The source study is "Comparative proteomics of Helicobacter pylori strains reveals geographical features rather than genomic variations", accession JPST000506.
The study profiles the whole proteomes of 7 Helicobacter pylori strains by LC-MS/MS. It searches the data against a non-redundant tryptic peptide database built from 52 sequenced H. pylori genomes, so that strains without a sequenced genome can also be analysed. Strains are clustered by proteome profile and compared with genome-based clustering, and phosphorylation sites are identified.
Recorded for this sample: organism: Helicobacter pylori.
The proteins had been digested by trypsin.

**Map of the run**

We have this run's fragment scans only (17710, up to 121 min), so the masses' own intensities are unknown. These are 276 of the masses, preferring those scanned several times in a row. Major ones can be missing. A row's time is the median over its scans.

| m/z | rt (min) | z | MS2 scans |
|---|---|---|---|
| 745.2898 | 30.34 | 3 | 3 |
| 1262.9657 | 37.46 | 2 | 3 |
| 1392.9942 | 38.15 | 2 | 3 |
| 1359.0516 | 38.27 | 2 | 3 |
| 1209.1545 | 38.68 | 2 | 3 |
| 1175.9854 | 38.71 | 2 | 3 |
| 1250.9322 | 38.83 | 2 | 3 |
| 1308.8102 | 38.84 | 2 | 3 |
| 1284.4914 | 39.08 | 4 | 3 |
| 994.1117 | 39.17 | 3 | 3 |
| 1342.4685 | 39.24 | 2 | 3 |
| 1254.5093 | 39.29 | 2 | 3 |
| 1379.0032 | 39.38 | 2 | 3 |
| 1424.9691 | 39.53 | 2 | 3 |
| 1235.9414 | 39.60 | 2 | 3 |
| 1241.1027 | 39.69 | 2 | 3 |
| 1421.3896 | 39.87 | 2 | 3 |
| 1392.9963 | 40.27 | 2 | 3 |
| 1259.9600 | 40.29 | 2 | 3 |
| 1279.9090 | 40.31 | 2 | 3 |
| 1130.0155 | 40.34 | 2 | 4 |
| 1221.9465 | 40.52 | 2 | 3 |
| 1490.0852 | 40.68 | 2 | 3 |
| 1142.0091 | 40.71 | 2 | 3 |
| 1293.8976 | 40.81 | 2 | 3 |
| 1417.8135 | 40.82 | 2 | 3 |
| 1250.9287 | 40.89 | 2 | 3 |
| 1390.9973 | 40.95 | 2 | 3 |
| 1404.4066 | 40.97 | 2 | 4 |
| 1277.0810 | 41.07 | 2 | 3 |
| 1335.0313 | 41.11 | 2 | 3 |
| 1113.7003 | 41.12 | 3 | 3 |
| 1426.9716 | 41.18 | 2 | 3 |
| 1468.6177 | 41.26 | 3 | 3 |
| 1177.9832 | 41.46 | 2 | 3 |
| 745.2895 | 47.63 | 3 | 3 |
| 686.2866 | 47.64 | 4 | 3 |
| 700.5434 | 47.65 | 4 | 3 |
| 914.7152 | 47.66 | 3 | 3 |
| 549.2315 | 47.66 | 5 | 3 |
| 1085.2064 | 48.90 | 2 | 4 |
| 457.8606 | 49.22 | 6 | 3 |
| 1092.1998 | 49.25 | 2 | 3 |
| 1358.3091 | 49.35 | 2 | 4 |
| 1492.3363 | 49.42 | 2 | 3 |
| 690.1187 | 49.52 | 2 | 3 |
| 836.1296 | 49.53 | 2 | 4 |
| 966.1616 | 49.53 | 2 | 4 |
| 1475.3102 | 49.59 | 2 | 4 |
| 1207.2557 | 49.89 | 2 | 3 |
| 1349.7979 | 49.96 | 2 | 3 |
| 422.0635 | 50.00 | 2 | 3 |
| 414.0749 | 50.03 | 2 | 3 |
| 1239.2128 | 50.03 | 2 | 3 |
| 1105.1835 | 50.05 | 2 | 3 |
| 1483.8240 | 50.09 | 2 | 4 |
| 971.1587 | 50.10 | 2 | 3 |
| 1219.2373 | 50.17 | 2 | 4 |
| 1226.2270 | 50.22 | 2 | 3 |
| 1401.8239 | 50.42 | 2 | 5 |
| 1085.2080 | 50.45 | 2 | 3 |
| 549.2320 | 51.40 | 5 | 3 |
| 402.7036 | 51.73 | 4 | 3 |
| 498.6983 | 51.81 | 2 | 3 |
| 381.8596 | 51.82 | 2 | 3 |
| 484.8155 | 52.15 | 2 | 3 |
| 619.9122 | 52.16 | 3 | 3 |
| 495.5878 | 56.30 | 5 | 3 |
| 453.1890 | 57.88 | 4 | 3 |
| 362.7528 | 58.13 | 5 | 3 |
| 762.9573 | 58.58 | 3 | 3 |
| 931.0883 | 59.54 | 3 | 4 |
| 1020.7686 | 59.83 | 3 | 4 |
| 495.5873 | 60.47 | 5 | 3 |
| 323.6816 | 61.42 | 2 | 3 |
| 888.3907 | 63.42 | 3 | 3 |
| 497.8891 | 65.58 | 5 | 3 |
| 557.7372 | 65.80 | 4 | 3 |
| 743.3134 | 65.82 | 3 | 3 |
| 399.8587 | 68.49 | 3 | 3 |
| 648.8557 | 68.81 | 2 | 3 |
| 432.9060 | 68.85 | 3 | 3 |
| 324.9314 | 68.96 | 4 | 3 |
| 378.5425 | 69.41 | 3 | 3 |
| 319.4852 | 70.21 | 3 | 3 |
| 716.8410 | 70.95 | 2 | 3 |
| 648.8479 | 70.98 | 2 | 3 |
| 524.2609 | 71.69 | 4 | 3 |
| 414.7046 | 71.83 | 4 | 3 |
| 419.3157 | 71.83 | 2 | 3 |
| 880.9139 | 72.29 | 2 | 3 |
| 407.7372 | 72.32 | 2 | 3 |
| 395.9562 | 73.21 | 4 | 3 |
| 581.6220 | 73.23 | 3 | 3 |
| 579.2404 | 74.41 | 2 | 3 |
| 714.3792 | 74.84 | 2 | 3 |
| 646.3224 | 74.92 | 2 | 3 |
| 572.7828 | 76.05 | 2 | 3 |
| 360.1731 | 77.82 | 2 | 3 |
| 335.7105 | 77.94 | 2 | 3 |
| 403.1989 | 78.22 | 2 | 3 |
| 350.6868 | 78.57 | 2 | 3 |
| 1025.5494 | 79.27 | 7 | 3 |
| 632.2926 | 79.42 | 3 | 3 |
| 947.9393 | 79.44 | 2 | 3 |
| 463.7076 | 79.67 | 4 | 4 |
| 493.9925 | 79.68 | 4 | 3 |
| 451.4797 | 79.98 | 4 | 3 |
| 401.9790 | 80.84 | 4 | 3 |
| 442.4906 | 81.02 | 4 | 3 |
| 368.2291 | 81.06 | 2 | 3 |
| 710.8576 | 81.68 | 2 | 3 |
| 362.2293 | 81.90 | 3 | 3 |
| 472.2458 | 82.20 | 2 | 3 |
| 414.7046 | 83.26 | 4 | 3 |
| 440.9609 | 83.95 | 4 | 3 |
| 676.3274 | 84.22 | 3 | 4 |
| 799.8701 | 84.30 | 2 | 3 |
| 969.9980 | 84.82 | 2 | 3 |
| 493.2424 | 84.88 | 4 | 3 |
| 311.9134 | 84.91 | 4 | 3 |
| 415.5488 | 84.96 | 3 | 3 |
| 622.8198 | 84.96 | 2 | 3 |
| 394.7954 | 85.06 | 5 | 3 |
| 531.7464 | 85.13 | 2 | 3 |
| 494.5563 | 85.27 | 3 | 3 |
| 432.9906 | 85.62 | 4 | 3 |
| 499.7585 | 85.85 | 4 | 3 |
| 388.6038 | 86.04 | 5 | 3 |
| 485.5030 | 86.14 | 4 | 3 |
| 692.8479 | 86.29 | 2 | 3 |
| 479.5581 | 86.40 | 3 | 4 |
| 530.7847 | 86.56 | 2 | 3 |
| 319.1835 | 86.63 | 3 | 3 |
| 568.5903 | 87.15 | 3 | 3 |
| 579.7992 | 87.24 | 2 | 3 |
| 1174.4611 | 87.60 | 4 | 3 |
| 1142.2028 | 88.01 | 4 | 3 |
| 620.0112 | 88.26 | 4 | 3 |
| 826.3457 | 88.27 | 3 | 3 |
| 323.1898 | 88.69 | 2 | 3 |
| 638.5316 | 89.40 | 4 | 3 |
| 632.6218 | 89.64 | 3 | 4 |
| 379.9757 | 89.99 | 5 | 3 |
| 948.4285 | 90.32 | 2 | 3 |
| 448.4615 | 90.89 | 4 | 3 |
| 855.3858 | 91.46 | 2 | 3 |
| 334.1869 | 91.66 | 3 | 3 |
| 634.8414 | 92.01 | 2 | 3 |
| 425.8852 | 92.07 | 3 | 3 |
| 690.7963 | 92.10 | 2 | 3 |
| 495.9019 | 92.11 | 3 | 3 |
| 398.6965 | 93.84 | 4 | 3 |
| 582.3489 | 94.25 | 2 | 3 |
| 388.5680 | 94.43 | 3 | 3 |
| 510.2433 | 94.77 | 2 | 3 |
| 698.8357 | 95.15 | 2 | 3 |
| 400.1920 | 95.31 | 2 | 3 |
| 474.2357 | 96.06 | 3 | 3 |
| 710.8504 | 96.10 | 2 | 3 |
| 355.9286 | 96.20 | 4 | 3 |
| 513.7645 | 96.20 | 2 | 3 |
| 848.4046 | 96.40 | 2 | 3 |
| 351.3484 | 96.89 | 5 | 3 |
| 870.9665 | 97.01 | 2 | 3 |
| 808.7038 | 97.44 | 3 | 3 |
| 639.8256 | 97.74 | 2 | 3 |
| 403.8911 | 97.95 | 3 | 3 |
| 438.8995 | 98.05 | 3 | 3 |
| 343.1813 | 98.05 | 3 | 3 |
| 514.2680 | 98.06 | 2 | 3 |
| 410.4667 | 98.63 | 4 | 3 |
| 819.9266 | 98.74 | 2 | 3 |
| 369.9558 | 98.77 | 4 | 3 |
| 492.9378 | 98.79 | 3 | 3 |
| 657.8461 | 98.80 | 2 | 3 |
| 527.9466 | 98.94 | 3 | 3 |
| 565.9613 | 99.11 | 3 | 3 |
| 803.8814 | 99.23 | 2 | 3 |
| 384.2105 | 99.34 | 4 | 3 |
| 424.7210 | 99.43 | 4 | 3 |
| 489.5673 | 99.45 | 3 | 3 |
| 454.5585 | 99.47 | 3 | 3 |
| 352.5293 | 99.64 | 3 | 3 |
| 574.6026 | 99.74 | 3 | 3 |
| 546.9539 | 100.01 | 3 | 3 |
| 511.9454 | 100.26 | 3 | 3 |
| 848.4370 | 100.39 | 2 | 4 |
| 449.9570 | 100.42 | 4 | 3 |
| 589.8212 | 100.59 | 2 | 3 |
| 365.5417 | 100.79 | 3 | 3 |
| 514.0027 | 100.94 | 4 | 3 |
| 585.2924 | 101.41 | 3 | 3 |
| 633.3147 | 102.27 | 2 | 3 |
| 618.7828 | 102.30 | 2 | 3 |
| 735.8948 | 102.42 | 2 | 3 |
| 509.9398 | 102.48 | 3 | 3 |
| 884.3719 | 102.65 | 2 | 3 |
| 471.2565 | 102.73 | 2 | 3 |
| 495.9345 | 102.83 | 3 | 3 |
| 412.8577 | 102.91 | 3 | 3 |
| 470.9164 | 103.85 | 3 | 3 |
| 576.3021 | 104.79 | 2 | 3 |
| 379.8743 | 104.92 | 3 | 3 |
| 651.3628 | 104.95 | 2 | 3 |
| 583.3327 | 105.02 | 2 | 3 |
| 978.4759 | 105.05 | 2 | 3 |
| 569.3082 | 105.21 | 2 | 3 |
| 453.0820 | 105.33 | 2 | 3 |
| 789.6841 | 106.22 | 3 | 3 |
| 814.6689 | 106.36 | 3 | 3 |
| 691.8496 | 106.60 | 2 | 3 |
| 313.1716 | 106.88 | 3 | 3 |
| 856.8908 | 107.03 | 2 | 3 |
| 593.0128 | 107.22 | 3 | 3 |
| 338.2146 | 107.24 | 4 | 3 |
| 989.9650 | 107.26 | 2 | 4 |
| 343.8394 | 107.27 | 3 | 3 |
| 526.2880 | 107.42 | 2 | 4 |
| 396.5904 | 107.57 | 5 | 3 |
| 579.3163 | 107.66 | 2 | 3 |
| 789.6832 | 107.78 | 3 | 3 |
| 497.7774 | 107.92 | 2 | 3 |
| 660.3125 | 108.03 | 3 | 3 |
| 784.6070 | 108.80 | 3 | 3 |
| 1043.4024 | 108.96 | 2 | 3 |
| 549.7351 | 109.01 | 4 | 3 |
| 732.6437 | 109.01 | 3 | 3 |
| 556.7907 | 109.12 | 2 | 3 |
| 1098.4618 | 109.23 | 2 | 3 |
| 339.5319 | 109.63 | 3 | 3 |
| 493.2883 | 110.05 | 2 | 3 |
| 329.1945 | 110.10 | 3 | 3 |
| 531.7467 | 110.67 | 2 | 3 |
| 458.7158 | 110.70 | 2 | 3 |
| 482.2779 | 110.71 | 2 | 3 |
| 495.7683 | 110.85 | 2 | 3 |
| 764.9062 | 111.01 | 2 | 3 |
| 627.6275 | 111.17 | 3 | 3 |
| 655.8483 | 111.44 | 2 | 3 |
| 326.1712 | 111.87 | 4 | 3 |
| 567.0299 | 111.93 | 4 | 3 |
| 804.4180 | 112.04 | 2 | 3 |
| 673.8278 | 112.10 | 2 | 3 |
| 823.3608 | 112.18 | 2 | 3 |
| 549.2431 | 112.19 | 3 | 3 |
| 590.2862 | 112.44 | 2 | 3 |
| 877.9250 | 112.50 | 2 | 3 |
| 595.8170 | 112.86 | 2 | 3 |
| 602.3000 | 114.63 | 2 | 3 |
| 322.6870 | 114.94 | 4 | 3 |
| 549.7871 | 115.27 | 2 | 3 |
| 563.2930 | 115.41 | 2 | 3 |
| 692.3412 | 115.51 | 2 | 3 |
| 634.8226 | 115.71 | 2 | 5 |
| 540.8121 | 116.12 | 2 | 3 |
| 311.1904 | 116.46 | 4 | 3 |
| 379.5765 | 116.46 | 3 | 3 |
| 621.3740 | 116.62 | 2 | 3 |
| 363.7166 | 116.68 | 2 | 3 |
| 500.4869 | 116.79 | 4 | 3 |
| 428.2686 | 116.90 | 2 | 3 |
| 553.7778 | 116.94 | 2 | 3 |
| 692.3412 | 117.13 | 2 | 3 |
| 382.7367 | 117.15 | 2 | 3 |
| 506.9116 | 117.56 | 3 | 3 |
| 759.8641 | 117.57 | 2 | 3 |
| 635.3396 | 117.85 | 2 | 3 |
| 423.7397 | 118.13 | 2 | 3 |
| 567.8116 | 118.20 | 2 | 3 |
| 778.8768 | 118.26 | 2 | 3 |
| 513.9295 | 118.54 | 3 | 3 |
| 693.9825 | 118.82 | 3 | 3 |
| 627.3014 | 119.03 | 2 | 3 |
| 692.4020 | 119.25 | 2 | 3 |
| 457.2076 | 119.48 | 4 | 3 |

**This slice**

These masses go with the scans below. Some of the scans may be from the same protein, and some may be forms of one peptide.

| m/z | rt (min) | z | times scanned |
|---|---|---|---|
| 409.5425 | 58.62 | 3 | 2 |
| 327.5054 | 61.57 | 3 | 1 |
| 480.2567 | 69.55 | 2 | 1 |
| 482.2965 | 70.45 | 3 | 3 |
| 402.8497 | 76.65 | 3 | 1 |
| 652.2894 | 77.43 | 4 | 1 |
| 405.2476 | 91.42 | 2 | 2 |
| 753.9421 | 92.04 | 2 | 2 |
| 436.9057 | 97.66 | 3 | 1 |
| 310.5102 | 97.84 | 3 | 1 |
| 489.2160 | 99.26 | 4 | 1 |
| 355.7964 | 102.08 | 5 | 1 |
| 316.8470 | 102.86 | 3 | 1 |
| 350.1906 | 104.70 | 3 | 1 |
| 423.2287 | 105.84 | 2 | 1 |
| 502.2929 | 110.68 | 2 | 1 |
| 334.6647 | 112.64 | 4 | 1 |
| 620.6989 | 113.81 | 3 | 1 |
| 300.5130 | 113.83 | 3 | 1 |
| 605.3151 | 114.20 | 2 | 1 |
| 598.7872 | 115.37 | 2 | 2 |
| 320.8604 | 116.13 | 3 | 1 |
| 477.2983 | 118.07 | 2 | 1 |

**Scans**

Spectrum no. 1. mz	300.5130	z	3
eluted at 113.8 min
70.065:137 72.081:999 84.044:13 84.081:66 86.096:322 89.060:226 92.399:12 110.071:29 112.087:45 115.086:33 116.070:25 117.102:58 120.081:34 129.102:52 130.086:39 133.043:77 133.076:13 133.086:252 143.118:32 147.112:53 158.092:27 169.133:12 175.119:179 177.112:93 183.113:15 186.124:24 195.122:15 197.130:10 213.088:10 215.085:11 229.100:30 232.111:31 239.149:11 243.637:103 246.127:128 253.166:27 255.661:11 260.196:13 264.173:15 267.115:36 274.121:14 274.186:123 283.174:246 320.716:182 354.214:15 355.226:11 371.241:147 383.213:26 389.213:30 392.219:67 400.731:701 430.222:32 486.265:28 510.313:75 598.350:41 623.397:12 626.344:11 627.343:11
Annotated peaks: 175.119 y1+, 274.186 y2+, 371.241 y3+, 186.124 y3++, 264.173 y4++, 320.716 y5++, 400.731 y6++, 626.344 b5+, 158.092 y1-NH3+, 354.214 y3-NH3+, 510.313 y4-NH3+, 255.661 y4-NH3++, 623.397 y5-NH3+, 392.219 y6-NH3++, 232.111 a2+, 598.350 a5+, 169.133 internal PV-CO, 197.130 internal PV, 246.127 internal C[Carbamidomethyl]L-CO, 274.121 internal C[Carbamidomethyl]L, 430.222 internal C[Carbamidomethyl]LR, 70.065 P immonium, 72.081 V immonium, 86.096 L/I immonium, 112.087 R-NH3 immonium, 133.043 C(cam) immonium
Top candidate: VC[Carbamidomethyl]LRPVR
Chance of being right: 99%
Protein: Isocitrate dehydrogenase [NADP] (icd, P56063)

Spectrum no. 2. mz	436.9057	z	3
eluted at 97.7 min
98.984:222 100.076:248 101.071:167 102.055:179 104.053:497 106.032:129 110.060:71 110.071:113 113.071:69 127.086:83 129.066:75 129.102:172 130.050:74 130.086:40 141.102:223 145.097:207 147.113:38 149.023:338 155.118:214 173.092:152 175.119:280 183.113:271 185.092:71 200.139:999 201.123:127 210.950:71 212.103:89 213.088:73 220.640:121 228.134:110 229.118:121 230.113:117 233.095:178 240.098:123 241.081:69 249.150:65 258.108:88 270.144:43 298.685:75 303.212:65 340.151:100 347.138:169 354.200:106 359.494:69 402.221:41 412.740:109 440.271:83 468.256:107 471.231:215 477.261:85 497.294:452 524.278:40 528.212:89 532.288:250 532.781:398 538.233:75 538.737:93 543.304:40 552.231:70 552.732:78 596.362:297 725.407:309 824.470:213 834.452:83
Annotated peaks: 175.119 y1+, 303.212 y2+, 440.271 y3+, 220.640 y3++, 497.294 y4+, 249.150 y4++, 596.362 y5+, 298.685 y5++, 725.407 y6+, 824.470 y7+, 412.740 y7++, 477.261 y8++, 228.134 b2+, 354.200 y6-H2O++, 468.256 y8-H2O++, 532.288 y9-H2O++, 532.781 y9-NH3++, 200.139 a2+, 201.123 internal EV-CO, 229.118 internal EV, 230.113 internal QE-CO, 240.098 internal QE-H2O, 258.108 internal QE, 101.071 Q immonium, 102.055 E immonium, 110.071 H immonium
Top candidate: NIQEVEVGHKR
Chance of being right: 99%
Protein: a variant or close relative of Phosphoglycerate kinase (pgk, Q9ZJP1)

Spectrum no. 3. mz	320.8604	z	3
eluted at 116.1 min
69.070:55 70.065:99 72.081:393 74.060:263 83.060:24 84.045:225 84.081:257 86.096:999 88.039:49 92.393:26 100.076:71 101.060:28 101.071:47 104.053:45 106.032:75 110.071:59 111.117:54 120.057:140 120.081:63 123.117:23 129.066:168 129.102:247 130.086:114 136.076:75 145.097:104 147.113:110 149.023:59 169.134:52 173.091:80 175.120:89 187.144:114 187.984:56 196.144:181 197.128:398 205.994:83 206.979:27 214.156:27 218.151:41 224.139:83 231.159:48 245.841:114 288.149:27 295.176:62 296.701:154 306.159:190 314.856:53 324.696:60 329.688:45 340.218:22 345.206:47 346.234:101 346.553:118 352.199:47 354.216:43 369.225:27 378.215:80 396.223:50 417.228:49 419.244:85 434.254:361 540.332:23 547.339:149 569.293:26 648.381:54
Annotated peaks: 147.113 y1+, 74.060 y1++, 434.254 y3+, 547.339 y4+, 648.381 y5+, 324.696 y5++, 129.102 y1-H2O+, 130.086 y1-NH3+, 417.228 y3-NH3+, 224.139 b2-H2O+, 295.176 b3-H2O+, 396.223 b4-H2O+, 101.071 a1+, 214.156 a2+, 314.856 parent-H2O+++, 84.045 Q-NH3 immonium, 84.081 K-NH3 immonium, 86.096 L/I immonium, 104.053 M immonium
Top candidate: QIATIMRK
Chance of being right: 98%
Protein: Lon protease (lon, P55995)

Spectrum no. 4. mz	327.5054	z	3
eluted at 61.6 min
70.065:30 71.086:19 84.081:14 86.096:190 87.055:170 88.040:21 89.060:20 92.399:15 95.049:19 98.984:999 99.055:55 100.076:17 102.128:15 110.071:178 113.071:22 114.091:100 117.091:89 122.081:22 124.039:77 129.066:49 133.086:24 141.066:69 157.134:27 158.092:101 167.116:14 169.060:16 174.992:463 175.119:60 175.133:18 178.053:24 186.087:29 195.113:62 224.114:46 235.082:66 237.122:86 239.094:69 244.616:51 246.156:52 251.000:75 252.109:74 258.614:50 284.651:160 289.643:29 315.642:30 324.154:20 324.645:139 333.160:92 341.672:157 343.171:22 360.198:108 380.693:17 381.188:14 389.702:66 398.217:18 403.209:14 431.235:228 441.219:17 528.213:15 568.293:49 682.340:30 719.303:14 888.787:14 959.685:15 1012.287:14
Annotated peaks: 175.119 y1+, 246.156 y2+, 360.198 y3+, 431.235 y4+, 568.293 y5+, 284.651 y5++, 682.340 y6+, 341.672 y6++, 398.217 y7++, 186.087 b2+, 343.171 y3-NH3+, 333.160 y6-NH3++, 389.702 y7-NH3++, 169.060 b2-NH3+, 87.055 a1+, 158.092 a2+, 86.096 L/I immonium, 110.071 H immonium
Top candidate: NALNHANAR
Chance of being right: 99%
Protein: a variant or close relative of Glucose-6-phosphate 1-dehydrogenase (zwf, Q9ZKB2)

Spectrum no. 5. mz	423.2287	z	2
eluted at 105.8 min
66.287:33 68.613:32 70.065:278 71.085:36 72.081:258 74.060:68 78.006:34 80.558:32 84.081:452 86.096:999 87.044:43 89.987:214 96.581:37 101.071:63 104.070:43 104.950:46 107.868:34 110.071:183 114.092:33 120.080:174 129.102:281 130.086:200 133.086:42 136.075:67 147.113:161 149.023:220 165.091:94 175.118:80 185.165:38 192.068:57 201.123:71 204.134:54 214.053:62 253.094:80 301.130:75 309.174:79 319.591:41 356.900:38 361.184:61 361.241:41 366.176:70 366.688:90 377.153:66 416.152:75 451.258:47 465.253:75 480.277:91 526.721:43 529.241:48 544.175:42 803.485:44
Annotated peaks: 147.113 y1+, 204.134 y2+, 480.277 y4+, 309.174 y5++, 366.688 y6++, 366.176 b3+, 529.241 b4+, 129.102 y1-H2O+, 130.086 y1-NH3+, 201.123 a2+, 84.081 K-NH3 immonium, 86.096 L/I immonium, 110.071 H immonium, 136.075 Y immonium
Top candidate: IDHYLGK
Chance of being right: 99%
Protein: Glucose-6-phosphate 1-dehydrogenase (zwf, Q9ZKB2)

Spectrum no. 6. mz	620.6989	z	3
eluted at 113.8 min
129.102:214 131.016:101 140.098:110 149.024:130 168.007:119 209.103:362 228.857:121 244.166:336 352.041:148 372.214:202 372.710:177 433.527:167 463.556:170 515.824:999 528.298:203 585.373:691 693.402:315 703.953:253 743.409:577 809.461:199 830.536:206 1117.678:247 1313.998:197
Annotated peaks: 244.166 y2+, 693.402 y6+, 1117.678 y10+, 528.298 b4+, 743.409 b6+, 372.214 b6++, 129.102 y1-H2O+
Top candidate: KRNESKPTILLAHQPK
Chance of being right: 90%
Protein: Metallophosphoesterase (F7218_01505, A0A7K1NYU0)

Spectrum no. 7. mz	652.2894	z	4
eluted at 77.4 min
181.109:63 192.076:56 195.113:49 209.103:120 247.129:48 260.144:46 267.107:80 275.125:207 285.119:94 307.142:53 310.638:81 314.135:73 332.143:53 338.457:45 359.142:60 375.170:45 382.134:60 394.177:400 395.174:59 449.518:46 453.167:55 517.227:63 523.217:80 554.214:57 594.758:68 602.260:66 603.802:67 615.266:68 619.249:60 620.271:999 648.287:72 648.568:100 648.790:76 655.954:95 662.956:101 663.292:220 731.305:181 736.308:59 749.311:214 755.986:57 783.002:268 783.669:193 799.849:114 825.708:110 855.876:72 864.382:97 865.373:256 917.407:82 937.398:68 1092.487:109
Annotated peaks: 307.142 y2+, 394.177 y3+, 523.217 y4+, 620.271 y5+, 310.638 y5++, 749.311 y6+, 1092.487 y9+, 655.954 y16+++, 783.002 y19+++, 825.708 y20+++, 260.144 b2+, 375.170 b3+, 865.373 b14++, 662.956 b16+++, 602.260 y5-H2O+, 731.305 y6-H2O+, 917.407 y15-H2O++, 267.107 internal EH, 314.135 internal PES, 382.134 internal DEH, 663.292 b16+++ M+1
Top candidate: MKDEHNQEHDHLSQKEPESC[Carbamidomethyl]K
Chance of being right: 99%
Protein: Protein GrpE (grpE, A0AAE7DTC8)

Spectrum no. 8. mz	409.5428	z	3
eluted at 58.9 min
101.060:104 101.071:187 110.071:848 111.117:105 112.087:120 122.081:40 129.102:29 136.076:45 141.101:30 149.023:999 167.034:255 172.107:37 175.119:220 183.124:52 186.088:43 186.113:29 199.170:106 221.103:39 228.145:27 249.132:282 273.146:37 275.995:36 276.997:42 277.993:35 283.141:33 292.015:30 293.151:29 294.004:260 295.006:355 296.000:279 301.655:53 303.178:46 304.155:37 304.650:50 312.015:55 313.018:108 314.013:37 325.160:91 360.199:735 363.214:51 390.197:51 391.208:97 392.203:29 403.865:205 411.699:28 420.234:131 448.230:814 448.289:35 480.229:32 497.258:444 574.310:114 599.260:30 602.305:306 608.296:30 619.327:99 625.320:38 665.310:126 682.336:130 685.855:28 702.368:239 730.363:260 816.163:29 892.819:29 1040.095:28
Annotated peaks: 175.119 y1+, 303.178 y2+, 360.199 y3+, 497.258 y4+, 249.132 y4++, 625.320 y5+, 682.336 y6+, 390.197 y7++, 228.145 b2+, 391.208 b3+, 448.230 b4+, 273.146 b5++, 602.305 b6+, 301.655 b6++, 730.363 b7+, 480.229 y4-NH3+, 304.650 y5-NH3++, 665.310 y6-NH3+, 363.214 a3+, 420.234 a4+, 574.310 a6+, 702.368 a7+, 403.865 parent-NH3+++, 186.088 internal GQ, 283.141 internal PGQ, 101.071 Q immonium, 110.071 H immonium, 112.087 R-NH3 immonium, 136.076 Y immonium
Top candidate: RAYGPGQHGQR
Chance of being right: 99%
Protein: Small ribosomal subunit protein uS4 (rpsD, Q9ZJT4)

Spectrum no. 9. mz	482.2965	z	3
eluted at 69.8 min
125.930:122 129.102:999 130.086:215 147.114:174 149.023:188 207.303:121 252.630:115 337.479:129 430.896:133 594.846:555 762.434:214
Annotated peaks: 147.114 y1+, 594.846 y11++, 129.102 b2++, 130.086 y1-NH3+
Top candidate: KKPLIASVNFSLK
Chance of being right: 35%
Protein: ABC transporter ATP-binding protein (HK440_02120, A0AAE7ANM6), if the peptide is right

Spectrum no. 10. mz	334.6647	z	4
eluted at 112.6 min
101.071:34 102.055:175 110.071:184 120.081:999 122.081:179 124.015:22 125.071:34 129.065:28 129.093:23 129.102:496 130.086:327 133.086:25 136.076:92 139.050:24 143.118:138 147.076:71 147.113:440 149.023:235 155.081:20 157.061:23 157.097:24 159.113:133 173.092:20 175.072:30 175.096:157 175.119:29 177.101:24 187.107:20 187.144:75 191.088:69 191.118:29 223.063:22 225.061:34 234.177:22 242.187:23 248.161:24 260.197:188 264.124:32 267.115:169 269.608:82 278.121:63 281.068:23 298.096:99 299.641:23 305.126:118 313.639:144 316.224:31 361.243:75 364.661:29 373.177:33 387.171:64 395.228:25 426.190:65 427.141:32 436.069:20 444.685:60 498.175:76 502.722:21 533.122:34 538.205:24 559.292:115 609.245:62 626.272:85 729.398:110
Annotated peaks: 147.113 y1+, 260.197 y2+, 361.243 y3+, 426.190 b3+, 278.121 b4++, 626.272 b5+, 313.639 b5++, 387.171 b6++, 444.685 b7++, 129.102 y1-H2O+, 130.086 y1-NH3+, 242.187 y2-H2O+, 538.205 b4-NH3+, 269.608 b4-NH3++, 609.245 b5-NH3+, 305.126 b5-NH3++, 298.096 internal C[Carbamidomethyl]H, 427.141 internal C[Carbamidomethyl]HE, 498.175 internal C[Carbamidomethyl]HEA, 102.055 E immonium, 110.071 H immonium, 120.081 F immonium
Top candidate: KC[Carbamidomethyl]HEAFDSTLK
Chance of being right: 99%
Protein: Uncharacterized protein (BB451_07190, A0AB73RHY1)

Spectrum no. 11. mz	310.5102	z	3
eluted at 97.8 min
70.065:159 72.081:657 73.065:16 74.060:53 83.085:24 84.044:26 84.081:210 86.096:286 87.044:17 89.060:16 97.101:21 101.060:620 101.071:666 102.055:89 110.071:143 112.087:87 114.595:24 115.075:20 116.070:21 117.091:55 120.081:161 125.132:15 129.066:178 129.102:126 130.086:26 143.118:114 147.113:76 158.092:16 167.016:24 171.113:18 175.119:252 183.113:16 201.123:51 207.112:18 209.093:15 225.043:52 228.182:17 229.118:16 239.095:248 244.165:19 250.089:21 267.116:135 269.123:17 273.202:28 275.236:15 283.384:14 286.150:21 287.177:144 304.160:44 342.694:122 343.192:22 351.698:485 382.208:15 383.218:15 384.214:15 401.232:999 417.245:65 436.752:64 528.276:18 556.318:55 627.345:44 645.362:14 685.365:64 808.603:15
Annotated peaks: 175.119 y1+, 304.160 y2+, 417.245 y3+, 287.177 y4++, 351.698 y5++, 401.232 y6++, 436.752 y7++, 129.066 b2+, 158.092 y1-NH3+, 286.150 y2-H2O+, 556.318 y4-NH3+, 685.365 y5-NH3+, 342.694 y5-H2O++, 101.071 a2+, 143.118 internal AV-CO, 171.113 internal AV, 201.123 internal VE-CO, 229.118 internal VE, 528.276 internal ERLE, 72.081 V immonium, 84.044 E-H2O immonium, 86.096 L/I immonium, 102.055 E immonium, 112.087 R-NH3 immonium
Top candidate: GAVERLER
Chance of being right: 99%
Protein: Small ribosomal subunit protein uS4 (rpsD, Q9ZJT4)

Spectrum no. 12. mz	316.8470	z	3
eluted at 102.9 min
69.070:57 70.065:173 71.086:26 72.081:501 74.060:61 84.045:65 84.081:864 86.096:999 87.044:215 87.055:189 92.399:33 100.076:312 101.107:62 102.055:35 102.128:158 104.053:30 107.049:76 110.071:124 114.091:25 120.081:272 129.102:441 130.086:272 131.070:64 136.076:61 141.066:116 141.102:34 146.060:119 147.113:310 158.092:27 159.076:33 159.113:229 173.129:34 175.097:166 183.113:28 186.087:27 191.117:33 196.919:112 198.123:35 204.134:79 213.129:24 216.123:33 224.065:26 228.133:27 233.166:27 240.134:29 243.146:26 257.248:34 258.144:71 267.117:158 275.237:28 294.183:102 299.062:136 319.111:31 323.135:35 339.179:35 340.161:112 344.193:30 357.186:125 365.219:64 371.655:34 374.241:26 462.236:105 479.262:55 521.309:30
Annotated peaks: 147.113 y1+, 74.060 y1++, 294.183 y2+, 365.219 y3+, 183.113 y3++, 479.262 y4+, 240.134 y4++, 243.146 b2+, 357.186 b3+, 129.102 y1-H2O+, 130.086 y1-NH3+, 462.236 y4-NH3+, 339.179 b3-H2O+, 340.161 b3-NH3+, 101.107 a1+, 84.081 K-NH3 immonium, 86.096 L/I immonium, 87.055 N immonium, 120.081 F immonium
Top candidate: KNNLNAFK
Chance of being right: 99%
Protein: Restriction endonuclease subunit R (F7209_07315, A0ABD6HJR4)

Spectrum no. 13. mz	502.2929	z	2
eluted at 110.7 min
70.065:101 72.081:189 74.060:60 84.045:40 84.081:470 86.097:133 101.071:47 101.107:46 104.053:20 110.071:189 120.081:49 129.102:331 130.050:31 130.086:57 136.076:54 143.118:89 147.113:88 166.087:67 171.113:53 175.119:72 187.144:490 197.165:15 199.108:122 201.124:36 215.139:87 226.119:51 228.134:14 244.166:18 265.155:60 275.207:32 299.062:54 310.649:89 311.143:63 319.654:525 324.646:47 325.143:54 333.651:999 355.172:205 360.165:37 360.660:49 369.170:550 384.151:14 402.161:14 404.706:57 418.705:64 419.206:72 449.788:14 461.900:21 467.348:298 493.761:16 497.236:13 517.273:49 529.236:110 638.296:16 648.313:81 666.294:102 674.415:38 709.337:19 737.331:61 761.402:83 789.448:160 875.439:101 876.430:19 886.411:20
Annotated peaks: 147.113 y1+, 275.207 y2+, 674.415 y6+, 789.448 y7+, 215.139 b2+, 129.102 y1-H2O+, 130.086 y1-NH3+, 497.236 b5-H2O+, 74.060 a1+, 187.144 a2+, 84.081 K-NH3 immonium, 86.097 L/I immonium, 101.107 K immonium
Top candidate: TLDANTLKK
Chance of being right: 95%
Protein: Outer inflammatory protein OipA (BB432_02945, A0AAX0RIL0)

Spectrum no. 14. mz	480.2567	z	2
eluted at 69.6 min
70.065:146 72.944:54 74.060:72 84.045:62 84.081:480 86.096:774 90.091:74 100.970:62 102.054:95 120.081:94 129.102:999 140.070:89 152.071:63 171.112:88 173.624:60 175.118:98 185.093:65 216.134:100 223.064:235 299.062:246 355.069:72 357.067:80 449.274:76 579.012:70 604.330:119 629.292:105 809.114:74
Annotated peaks: none made
Top candidate: not identified

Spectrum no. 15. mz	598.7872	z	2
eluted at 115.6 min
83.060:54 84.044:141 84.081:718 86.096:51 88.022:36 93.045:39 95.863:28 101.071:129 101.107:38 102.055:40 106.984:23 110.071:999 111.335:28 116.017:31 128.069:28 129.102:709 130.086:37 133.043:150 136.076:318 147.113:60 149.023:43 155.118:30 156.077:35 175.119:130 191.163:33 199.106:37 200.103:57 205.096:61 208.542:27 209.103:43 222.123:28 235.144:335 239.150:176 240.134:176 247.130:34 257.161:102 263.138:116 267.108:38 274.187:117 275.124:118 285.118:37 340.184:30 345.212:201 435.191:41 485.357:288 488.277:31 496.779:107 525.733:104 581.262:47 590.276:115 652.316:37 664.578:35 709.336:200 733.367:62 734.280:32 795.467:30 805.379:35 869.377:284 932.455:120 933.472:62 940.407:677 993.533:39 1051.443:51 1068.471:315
Annotated peaks: 175.119 y1+, 652.316 y5+, 709.336 y6+, 869.377 y7+, 435.191 y7++, 940.407 y8+, 1068.471 y9+, 257.161 b2+, 1051.443 y9-NH3+, 239.150 b2-H2O+, 240.134 b2-NH3+, 101.107 a1+, 590.276 parent-NH3++, 84.044 Q-NH3 immonium, 84.081 K-NH3 immonium, 86.096 L/I immonium, 101.071 Q immonium, 133.043 C(cam) immonium
Top candidate: KQAC[Carbamidomethyl]GGC[Carbamidomethyl]FIR
Chance of being right: 99%
Protein: C4-type zinc ribbon domain-containing protein (BB468_03490, A0A2A6YGR9)

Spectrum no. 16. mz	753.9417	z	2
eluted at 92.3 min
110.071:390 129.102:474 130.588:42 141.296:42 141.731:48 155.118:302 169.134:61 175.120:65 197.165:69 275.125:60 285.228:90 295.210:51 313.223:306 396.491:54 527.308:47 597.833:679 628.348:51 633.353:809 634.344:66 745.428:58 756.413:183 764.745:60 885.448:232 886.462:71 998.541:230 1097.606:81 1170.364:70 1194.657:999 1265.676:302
Annotated peaks: 175.120 y1+, 527.308 y4+, 628.348 y5+, 756.413 y6+, 885.448 y7+, 998.541 y8+, 1097.606 y9+, 1194.657 y10+, 597.833 y10++, 1265.676 y11+, 633.353 y11++, 313.223 b3+, 295.210 b3-H2O+, 285.228 a3+, 745.428 parent-NH3++, 110.071 H immonium
Top candidate: KIAPVIEQTSHKR
Chance of being right: 99%
Protein: Beta sliding clamp (dnaN, Q9ZLX4)

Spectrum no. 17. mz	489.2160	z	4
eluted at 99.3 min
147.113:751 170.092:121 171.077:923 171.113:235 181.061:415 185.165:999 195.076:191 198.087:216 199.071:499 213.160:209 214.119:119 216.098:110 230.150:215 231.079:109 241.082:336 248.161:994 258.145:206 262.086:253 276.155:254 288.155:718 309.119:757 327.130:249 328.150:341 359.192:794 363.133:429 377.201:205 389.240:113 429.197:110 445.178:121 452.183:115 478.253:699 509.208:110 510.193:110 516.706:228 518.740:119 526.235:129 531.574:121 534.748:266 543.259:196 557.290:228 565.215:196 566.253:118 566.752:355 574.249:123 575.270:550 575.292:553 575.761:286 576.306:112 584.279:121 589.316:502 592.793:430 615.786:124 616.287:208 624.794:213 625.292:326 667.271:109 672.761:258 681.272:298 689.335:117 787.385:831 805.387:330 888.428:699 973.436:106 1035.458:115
Annotated peaks: 147.113 y1+, 248.161 y2+, 377.201 y3+, 478.253 y4+, 288.155 y5++, 689.335 y6+, 230.150 y2-H2O+, 359.192 y3-H2O+, 557.290 y5-H2O+, 199.071 b2-H2O+, 327.130 b3-H2O+, 510.193 b9-H2O++, 681.272 b12-H2O++, 328.150 internal PTE, 429.197 internal PTET
Top candidate: ESQESSDHHLDNPTETK
Chance of being right: 90%
Protein: a variant or close relative of Cag pathogenicity island protein 7 (cag7, A0A2Z5VC90)

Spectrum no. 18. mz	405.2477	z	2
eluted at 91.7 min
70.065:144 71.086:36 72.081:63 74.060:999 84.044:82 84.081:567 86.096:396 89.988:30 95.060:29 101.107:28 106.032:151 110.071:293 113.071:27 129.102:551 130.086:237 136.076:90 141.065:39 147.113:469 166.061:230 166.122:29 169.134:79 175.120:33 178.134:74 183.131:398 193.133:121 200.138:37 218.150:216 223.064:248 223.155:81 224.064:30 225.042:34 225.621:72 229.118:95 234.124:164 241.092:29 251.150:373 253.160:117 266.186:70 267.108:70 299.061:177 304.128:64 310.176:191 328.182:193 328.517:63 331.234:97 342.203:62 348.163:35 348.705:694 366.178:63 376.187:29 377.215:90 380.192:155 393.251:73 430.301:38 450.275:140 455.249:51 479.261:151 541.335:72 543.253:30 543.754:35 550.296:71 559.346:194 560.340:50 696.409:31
Annotated peaks: 147.113 y1+, 218.150 y2+, 331.234 y3+, 430.301 y4+, 559.346 y5+, 696.409 y6+, 348.705 y6++, 251.150 b2+, 380.192 b3+, 479.261 b4+, 129.102 y1-H2O+, 130.086 y1-NH3+, 200.138 y2-H2O+, 541.335 y5-H2O+, 223.155 a2+, 342.203 internal EVL, 366.178 internal HEV, 72.081 V immonium, 84.044 E-H2O immonium, 84.081 K-NH3 immonium, 86.096 L/I immonium, 101.107 K immonium, 110.071 H immonium
Top candidate: LHEVLAK
Chance of being right: 99%
Protein: a variant or close relative of Protein GrpE (grpE, A0AAE7DTC8)

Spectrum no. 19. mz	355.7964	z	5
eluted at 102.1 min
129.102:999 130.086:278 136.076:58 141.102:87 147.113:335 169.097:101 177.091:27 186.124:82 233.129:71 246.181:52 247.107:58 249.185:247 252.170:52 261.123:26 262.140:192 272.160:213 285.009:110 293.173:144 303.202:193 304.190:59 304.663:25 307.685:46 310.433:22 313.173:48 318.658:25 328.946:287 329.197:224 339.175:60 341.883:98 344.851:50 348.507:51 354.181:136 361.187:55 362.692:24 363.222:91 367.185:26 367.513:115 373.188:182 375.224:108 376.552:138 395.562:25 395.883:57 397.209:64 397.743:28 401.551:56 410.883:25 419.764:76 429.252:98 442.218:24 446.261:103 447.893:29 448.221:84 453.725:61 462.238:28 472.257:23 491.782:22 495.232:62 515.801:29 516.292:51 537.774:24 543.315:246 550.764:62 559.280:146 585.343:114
Annotated peaks: 147.113 y1+, 246.181 y2+, 303.202 y3+, 129.102 b2++, 362.692 b7++, 462.238 b9++, 354.181 b10+++, 559.280 b11++, 373.188 b11+++, 410.883 b12+++, 130.086 y1-NH3+, 318.658 b6-NH3++, 453.725 b9-NH3++, 550.764 b11-NH3++
Top candidate: KKGSDHAAQHGIELGVK
Chance of being right: 95%
Protein: Helicobacter outer membrane protein (HPATCC43504_01085, A0AAD1DB28)

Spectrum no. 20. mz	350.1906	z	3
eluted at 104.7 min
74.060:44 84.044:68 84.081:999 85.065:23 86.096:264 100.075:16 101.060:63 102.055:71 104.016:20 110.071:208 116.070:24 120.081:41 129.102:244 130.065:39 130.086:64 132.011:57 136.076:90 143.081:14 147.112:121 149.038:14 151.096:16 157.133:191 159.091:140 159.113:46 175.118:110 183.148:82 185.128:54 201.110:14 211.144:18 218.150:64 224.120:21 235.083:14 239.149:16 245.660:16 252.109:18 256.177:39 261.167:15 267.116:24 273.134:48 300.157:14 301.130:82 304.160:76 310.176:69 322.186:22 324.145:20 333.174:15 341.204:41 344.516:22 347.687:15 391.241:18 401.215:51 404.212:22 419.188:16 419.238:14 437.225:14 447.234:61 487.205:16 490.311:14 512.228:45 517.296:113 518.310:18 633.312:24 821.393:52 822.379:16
Annotated peaks: 147.112 y1+, 74.060 y1++, 310.176 y2+, 447.234 y3+, 224.120 y3++, 633.312 y4+, 821.393 y6+, 129.102 y1-H2O+, 130.086 y1-NH3+, 211.144 b2-NH3+, 344.516 parent-NH3+++, 487.205 internal WHY, 84.081 K-NH3 immonium, 110.071 H immonium, 136.076 Y immonium, 159.091 W immonium
Top candidate: KVSTWHYK
Chance of being right: 98%
Protein: Restriction endonuclease subunit R (F7209_07315, A0ABD6HJR4)

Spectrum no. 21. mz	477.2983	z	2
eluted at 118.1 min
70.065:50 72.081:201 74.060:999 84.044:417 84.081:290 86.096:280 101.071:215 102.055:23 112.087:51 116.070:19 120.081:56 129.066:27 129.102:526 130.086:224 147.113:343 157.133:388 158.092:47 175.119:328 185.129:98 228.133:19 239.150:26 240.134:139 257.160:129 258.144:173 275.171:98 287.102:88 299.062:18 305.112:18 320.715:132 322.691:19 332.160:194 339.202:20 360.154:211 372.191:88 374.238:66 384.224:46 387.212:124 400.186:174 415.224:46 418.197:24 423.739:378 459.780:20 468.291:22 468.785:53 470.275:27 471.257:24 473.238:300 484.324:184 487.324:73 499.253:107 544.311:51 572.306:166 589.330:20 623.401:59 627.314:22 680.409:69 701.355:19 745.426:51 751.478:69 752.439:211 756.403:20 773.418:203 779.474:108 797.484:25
Annotated peaks: 175.119 y1+, 484.324 y4+, 320.715 y5++, 185.129 b2+, 470.275 b4+, 680.409 b6+, 779.474 b7+, 158.092 y1-NH3+, 257.160 y2-NH3+, 623.401 y5-NH3+, 752.439 y6-NH3+, 157.133 a2+, 751.478 a7+, 468.291 parent-H2O++, 468.785 parent-NH3++, 70.065 P immonium, 72.081 V immonium, 84.044 E-H2O immonium, 86.096 L/I immonium, 102.055 E immonium, 112.087 R-NH3 immonium
Top candidate: AIERPLVR
Chance of being right: 98%
Protein: Lon protease (lon, P55995)

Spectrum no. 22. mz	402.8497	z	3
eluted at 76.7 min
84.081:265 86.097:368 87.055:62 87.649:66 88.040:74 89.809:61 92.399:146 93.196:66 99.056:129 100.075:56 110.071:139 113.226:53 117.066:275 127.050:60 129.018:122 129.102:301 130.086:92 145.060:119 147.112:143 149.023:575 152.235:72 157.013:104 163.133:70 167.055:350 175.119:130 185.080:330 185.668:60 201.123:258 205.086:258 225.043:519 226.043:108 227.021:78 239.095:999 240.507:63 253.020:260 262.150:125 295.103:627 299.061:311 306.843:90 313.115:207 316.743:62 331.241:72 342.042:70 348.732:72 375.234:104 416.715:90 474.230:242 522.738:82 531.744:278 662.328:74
Annotated peaks: 175.119 y1+, 262.150 y2+, 375.234 y3+, 416.715 y7++, 474.230 y8++, 531.744 y9++, 145.060 b2+, 522.738 y9-H2O++, 127.050 b2-H2O+, 117.066 a2+, 86.097 L/I immonium, 88.040 D immonium
Top candidate: GSDDRDDAISR
Chance of being right: 95%
Protein: a variant or close relative of ATP synthase epsilon chain (atpC, P56084)

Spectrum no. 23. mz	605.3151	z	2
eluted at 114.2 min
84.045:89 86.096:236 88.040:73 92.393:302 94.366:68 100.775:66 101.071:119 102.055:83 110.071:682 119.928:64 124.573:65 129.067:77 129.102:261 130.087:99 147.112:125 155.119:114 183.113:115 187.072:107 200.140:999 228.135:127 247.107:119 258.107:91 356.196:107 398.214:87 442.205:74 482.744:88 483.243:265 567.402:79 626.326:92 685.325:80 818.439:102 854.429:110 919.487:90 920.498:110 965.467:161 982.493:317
Compared with scan 2, the neutral mass is about 99.08 Da lighter. Shared peaks include scan 2's b2+. Shifted by that mass: that scan's y4+ to 398.214 (y3+ here), y6+ to 626.326 (y5+ here).
Annotated peaks: 147.112 y1+, 398.214 y3+, 626.326 y5+, 854.429 y7+, 982.493 y8+, 228.135 b2+, 356.196 b3+, 129.102 y1-H2O+, 130.087 y1-NH3+, 965.467 y8-NH3+, 482.744 y8-H2O++, 483.243 y8-NH3++, 200.140 a2+, 258.107 internal QE, 84.045 E-H2O immonium, 86.096 L/I immonium, 101.071 Q immonium, 102.055 E immonium, 110.071 H immonium
Top candidate: NIQEVEVGH[Carbamidomethyl]K
Chance of being right: 70%
Protein: a variant or close relative of Phosphoglycerate kinase (pgk, Q9ZJP1), if the peptide is right

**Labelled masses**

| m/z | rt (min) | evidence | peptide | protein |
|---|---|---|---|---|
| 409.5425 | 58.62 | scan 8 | RAYGPGQHGQR | rpsD |
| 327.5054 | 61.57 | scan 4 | NALNHANAR | a variant or close relative of zwf |
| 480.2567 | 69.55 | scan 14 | not assigned | - |
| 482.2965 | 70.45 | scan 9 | KKPLIASVNFSLK (only a guess) | ABC transporter ATP-binding protein (A0AAE7ANM6), if the peptide is right |
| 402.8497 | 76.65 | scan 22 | GSDDRDDAISR | a variant or close relative of atpC |
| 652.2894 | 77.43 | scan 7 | MKDEHNQEHDHLSQKEPESC[Carbamidomethyl]K | grpE |
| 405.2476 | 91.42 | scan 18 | LHEVLAK | a variant or close relative of grpE |
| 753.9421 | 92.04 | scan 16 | KIAPVIEQTSHKR | dnaN |
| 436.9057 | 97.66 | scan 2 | NIQEVEVGHKR | a variant or close relative of pgk |
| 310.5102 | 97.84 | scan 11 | GAVERLER | rpsD |
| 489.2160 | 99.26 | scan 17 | ESQESSDHHLDNPTETK | a variant or close relative of cag7 |
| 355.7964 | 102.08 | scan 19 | KKGSDHAAQHGIELGVK | Helicobacter outer membrane protein (A0AAD1DB28) |
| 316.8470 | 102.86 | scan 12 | KNNLNAFK | Restriction endonuclease subunit R (A0ABD6HJR4) |
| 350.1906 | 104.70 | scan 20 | KVSTWHYK | Restriction endonuclease subunit R (A0ABD6HJR4) |
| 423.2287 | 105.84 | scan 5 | IDHYLGK | zwf |
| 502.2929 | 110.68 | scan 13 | TLDANTLKK | Outer inflammatory protein OipA (A0AAX0RIL0) |
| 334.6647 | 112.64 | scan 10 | KC[Carbamidomethyl]HEAFDSTLK | Uncharacterized protein (A0AB73RHY1) |
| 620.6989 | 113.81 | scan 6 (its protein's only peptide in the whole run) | KRNESKPTILLAHQPK | Metallophosphoesterase (A0A7K1NYU0) (rests on one peptide) |
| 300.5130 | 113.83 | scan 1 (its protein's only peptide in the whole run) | VC[Carbamidomethyl]LRPVR | icd (rests on one peptide) |
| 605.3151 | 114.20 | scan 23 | NIQEVEVGH[Carbamidomethyl]K (uncertain) | a variant or close relative of pgk, if the peptide is right |
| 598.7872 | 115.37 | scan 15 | KQAC[Carbamidomethyl]GGC[Carbamidomethyl]FIR | C4-type zinc ribbon domain-containing protein (A0A2A6YGR9) |
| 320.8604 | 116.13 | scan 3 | QIATIMRK | lon |
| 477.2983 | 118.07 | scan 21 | AIERPLVR | lon |

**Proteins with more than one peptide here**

- Scans 3 and 21: 2 peptides of Lon protease (lon, P55995). These scans cover residues 383-390 and 559-566 of its 835 residues.
- Scans 4 and 5: 2 peptides of Glucose-6-phosphate 1-dehydrogenase (zwf, Q9ZKB2) or of its close relatives.
- Scans 7 and 18: 2 peptides of Protein GrpE (grpE, A0AAE7DTC8) or of its close relatives.
- Scans 8 and 11: 2 peptides of Small ribosomal subunit protein uS4 (rpsD, Q9ZJT4). These scans cover residues 6-13 and 36-46 of its 208 residues.
- Scans 12 and 20: 2 peptides of Restriction endonuclease subunit R (F7209_07315, A0ABD6HJR4). These scans cover residues 310-317 and 702-709 of its 978 residues.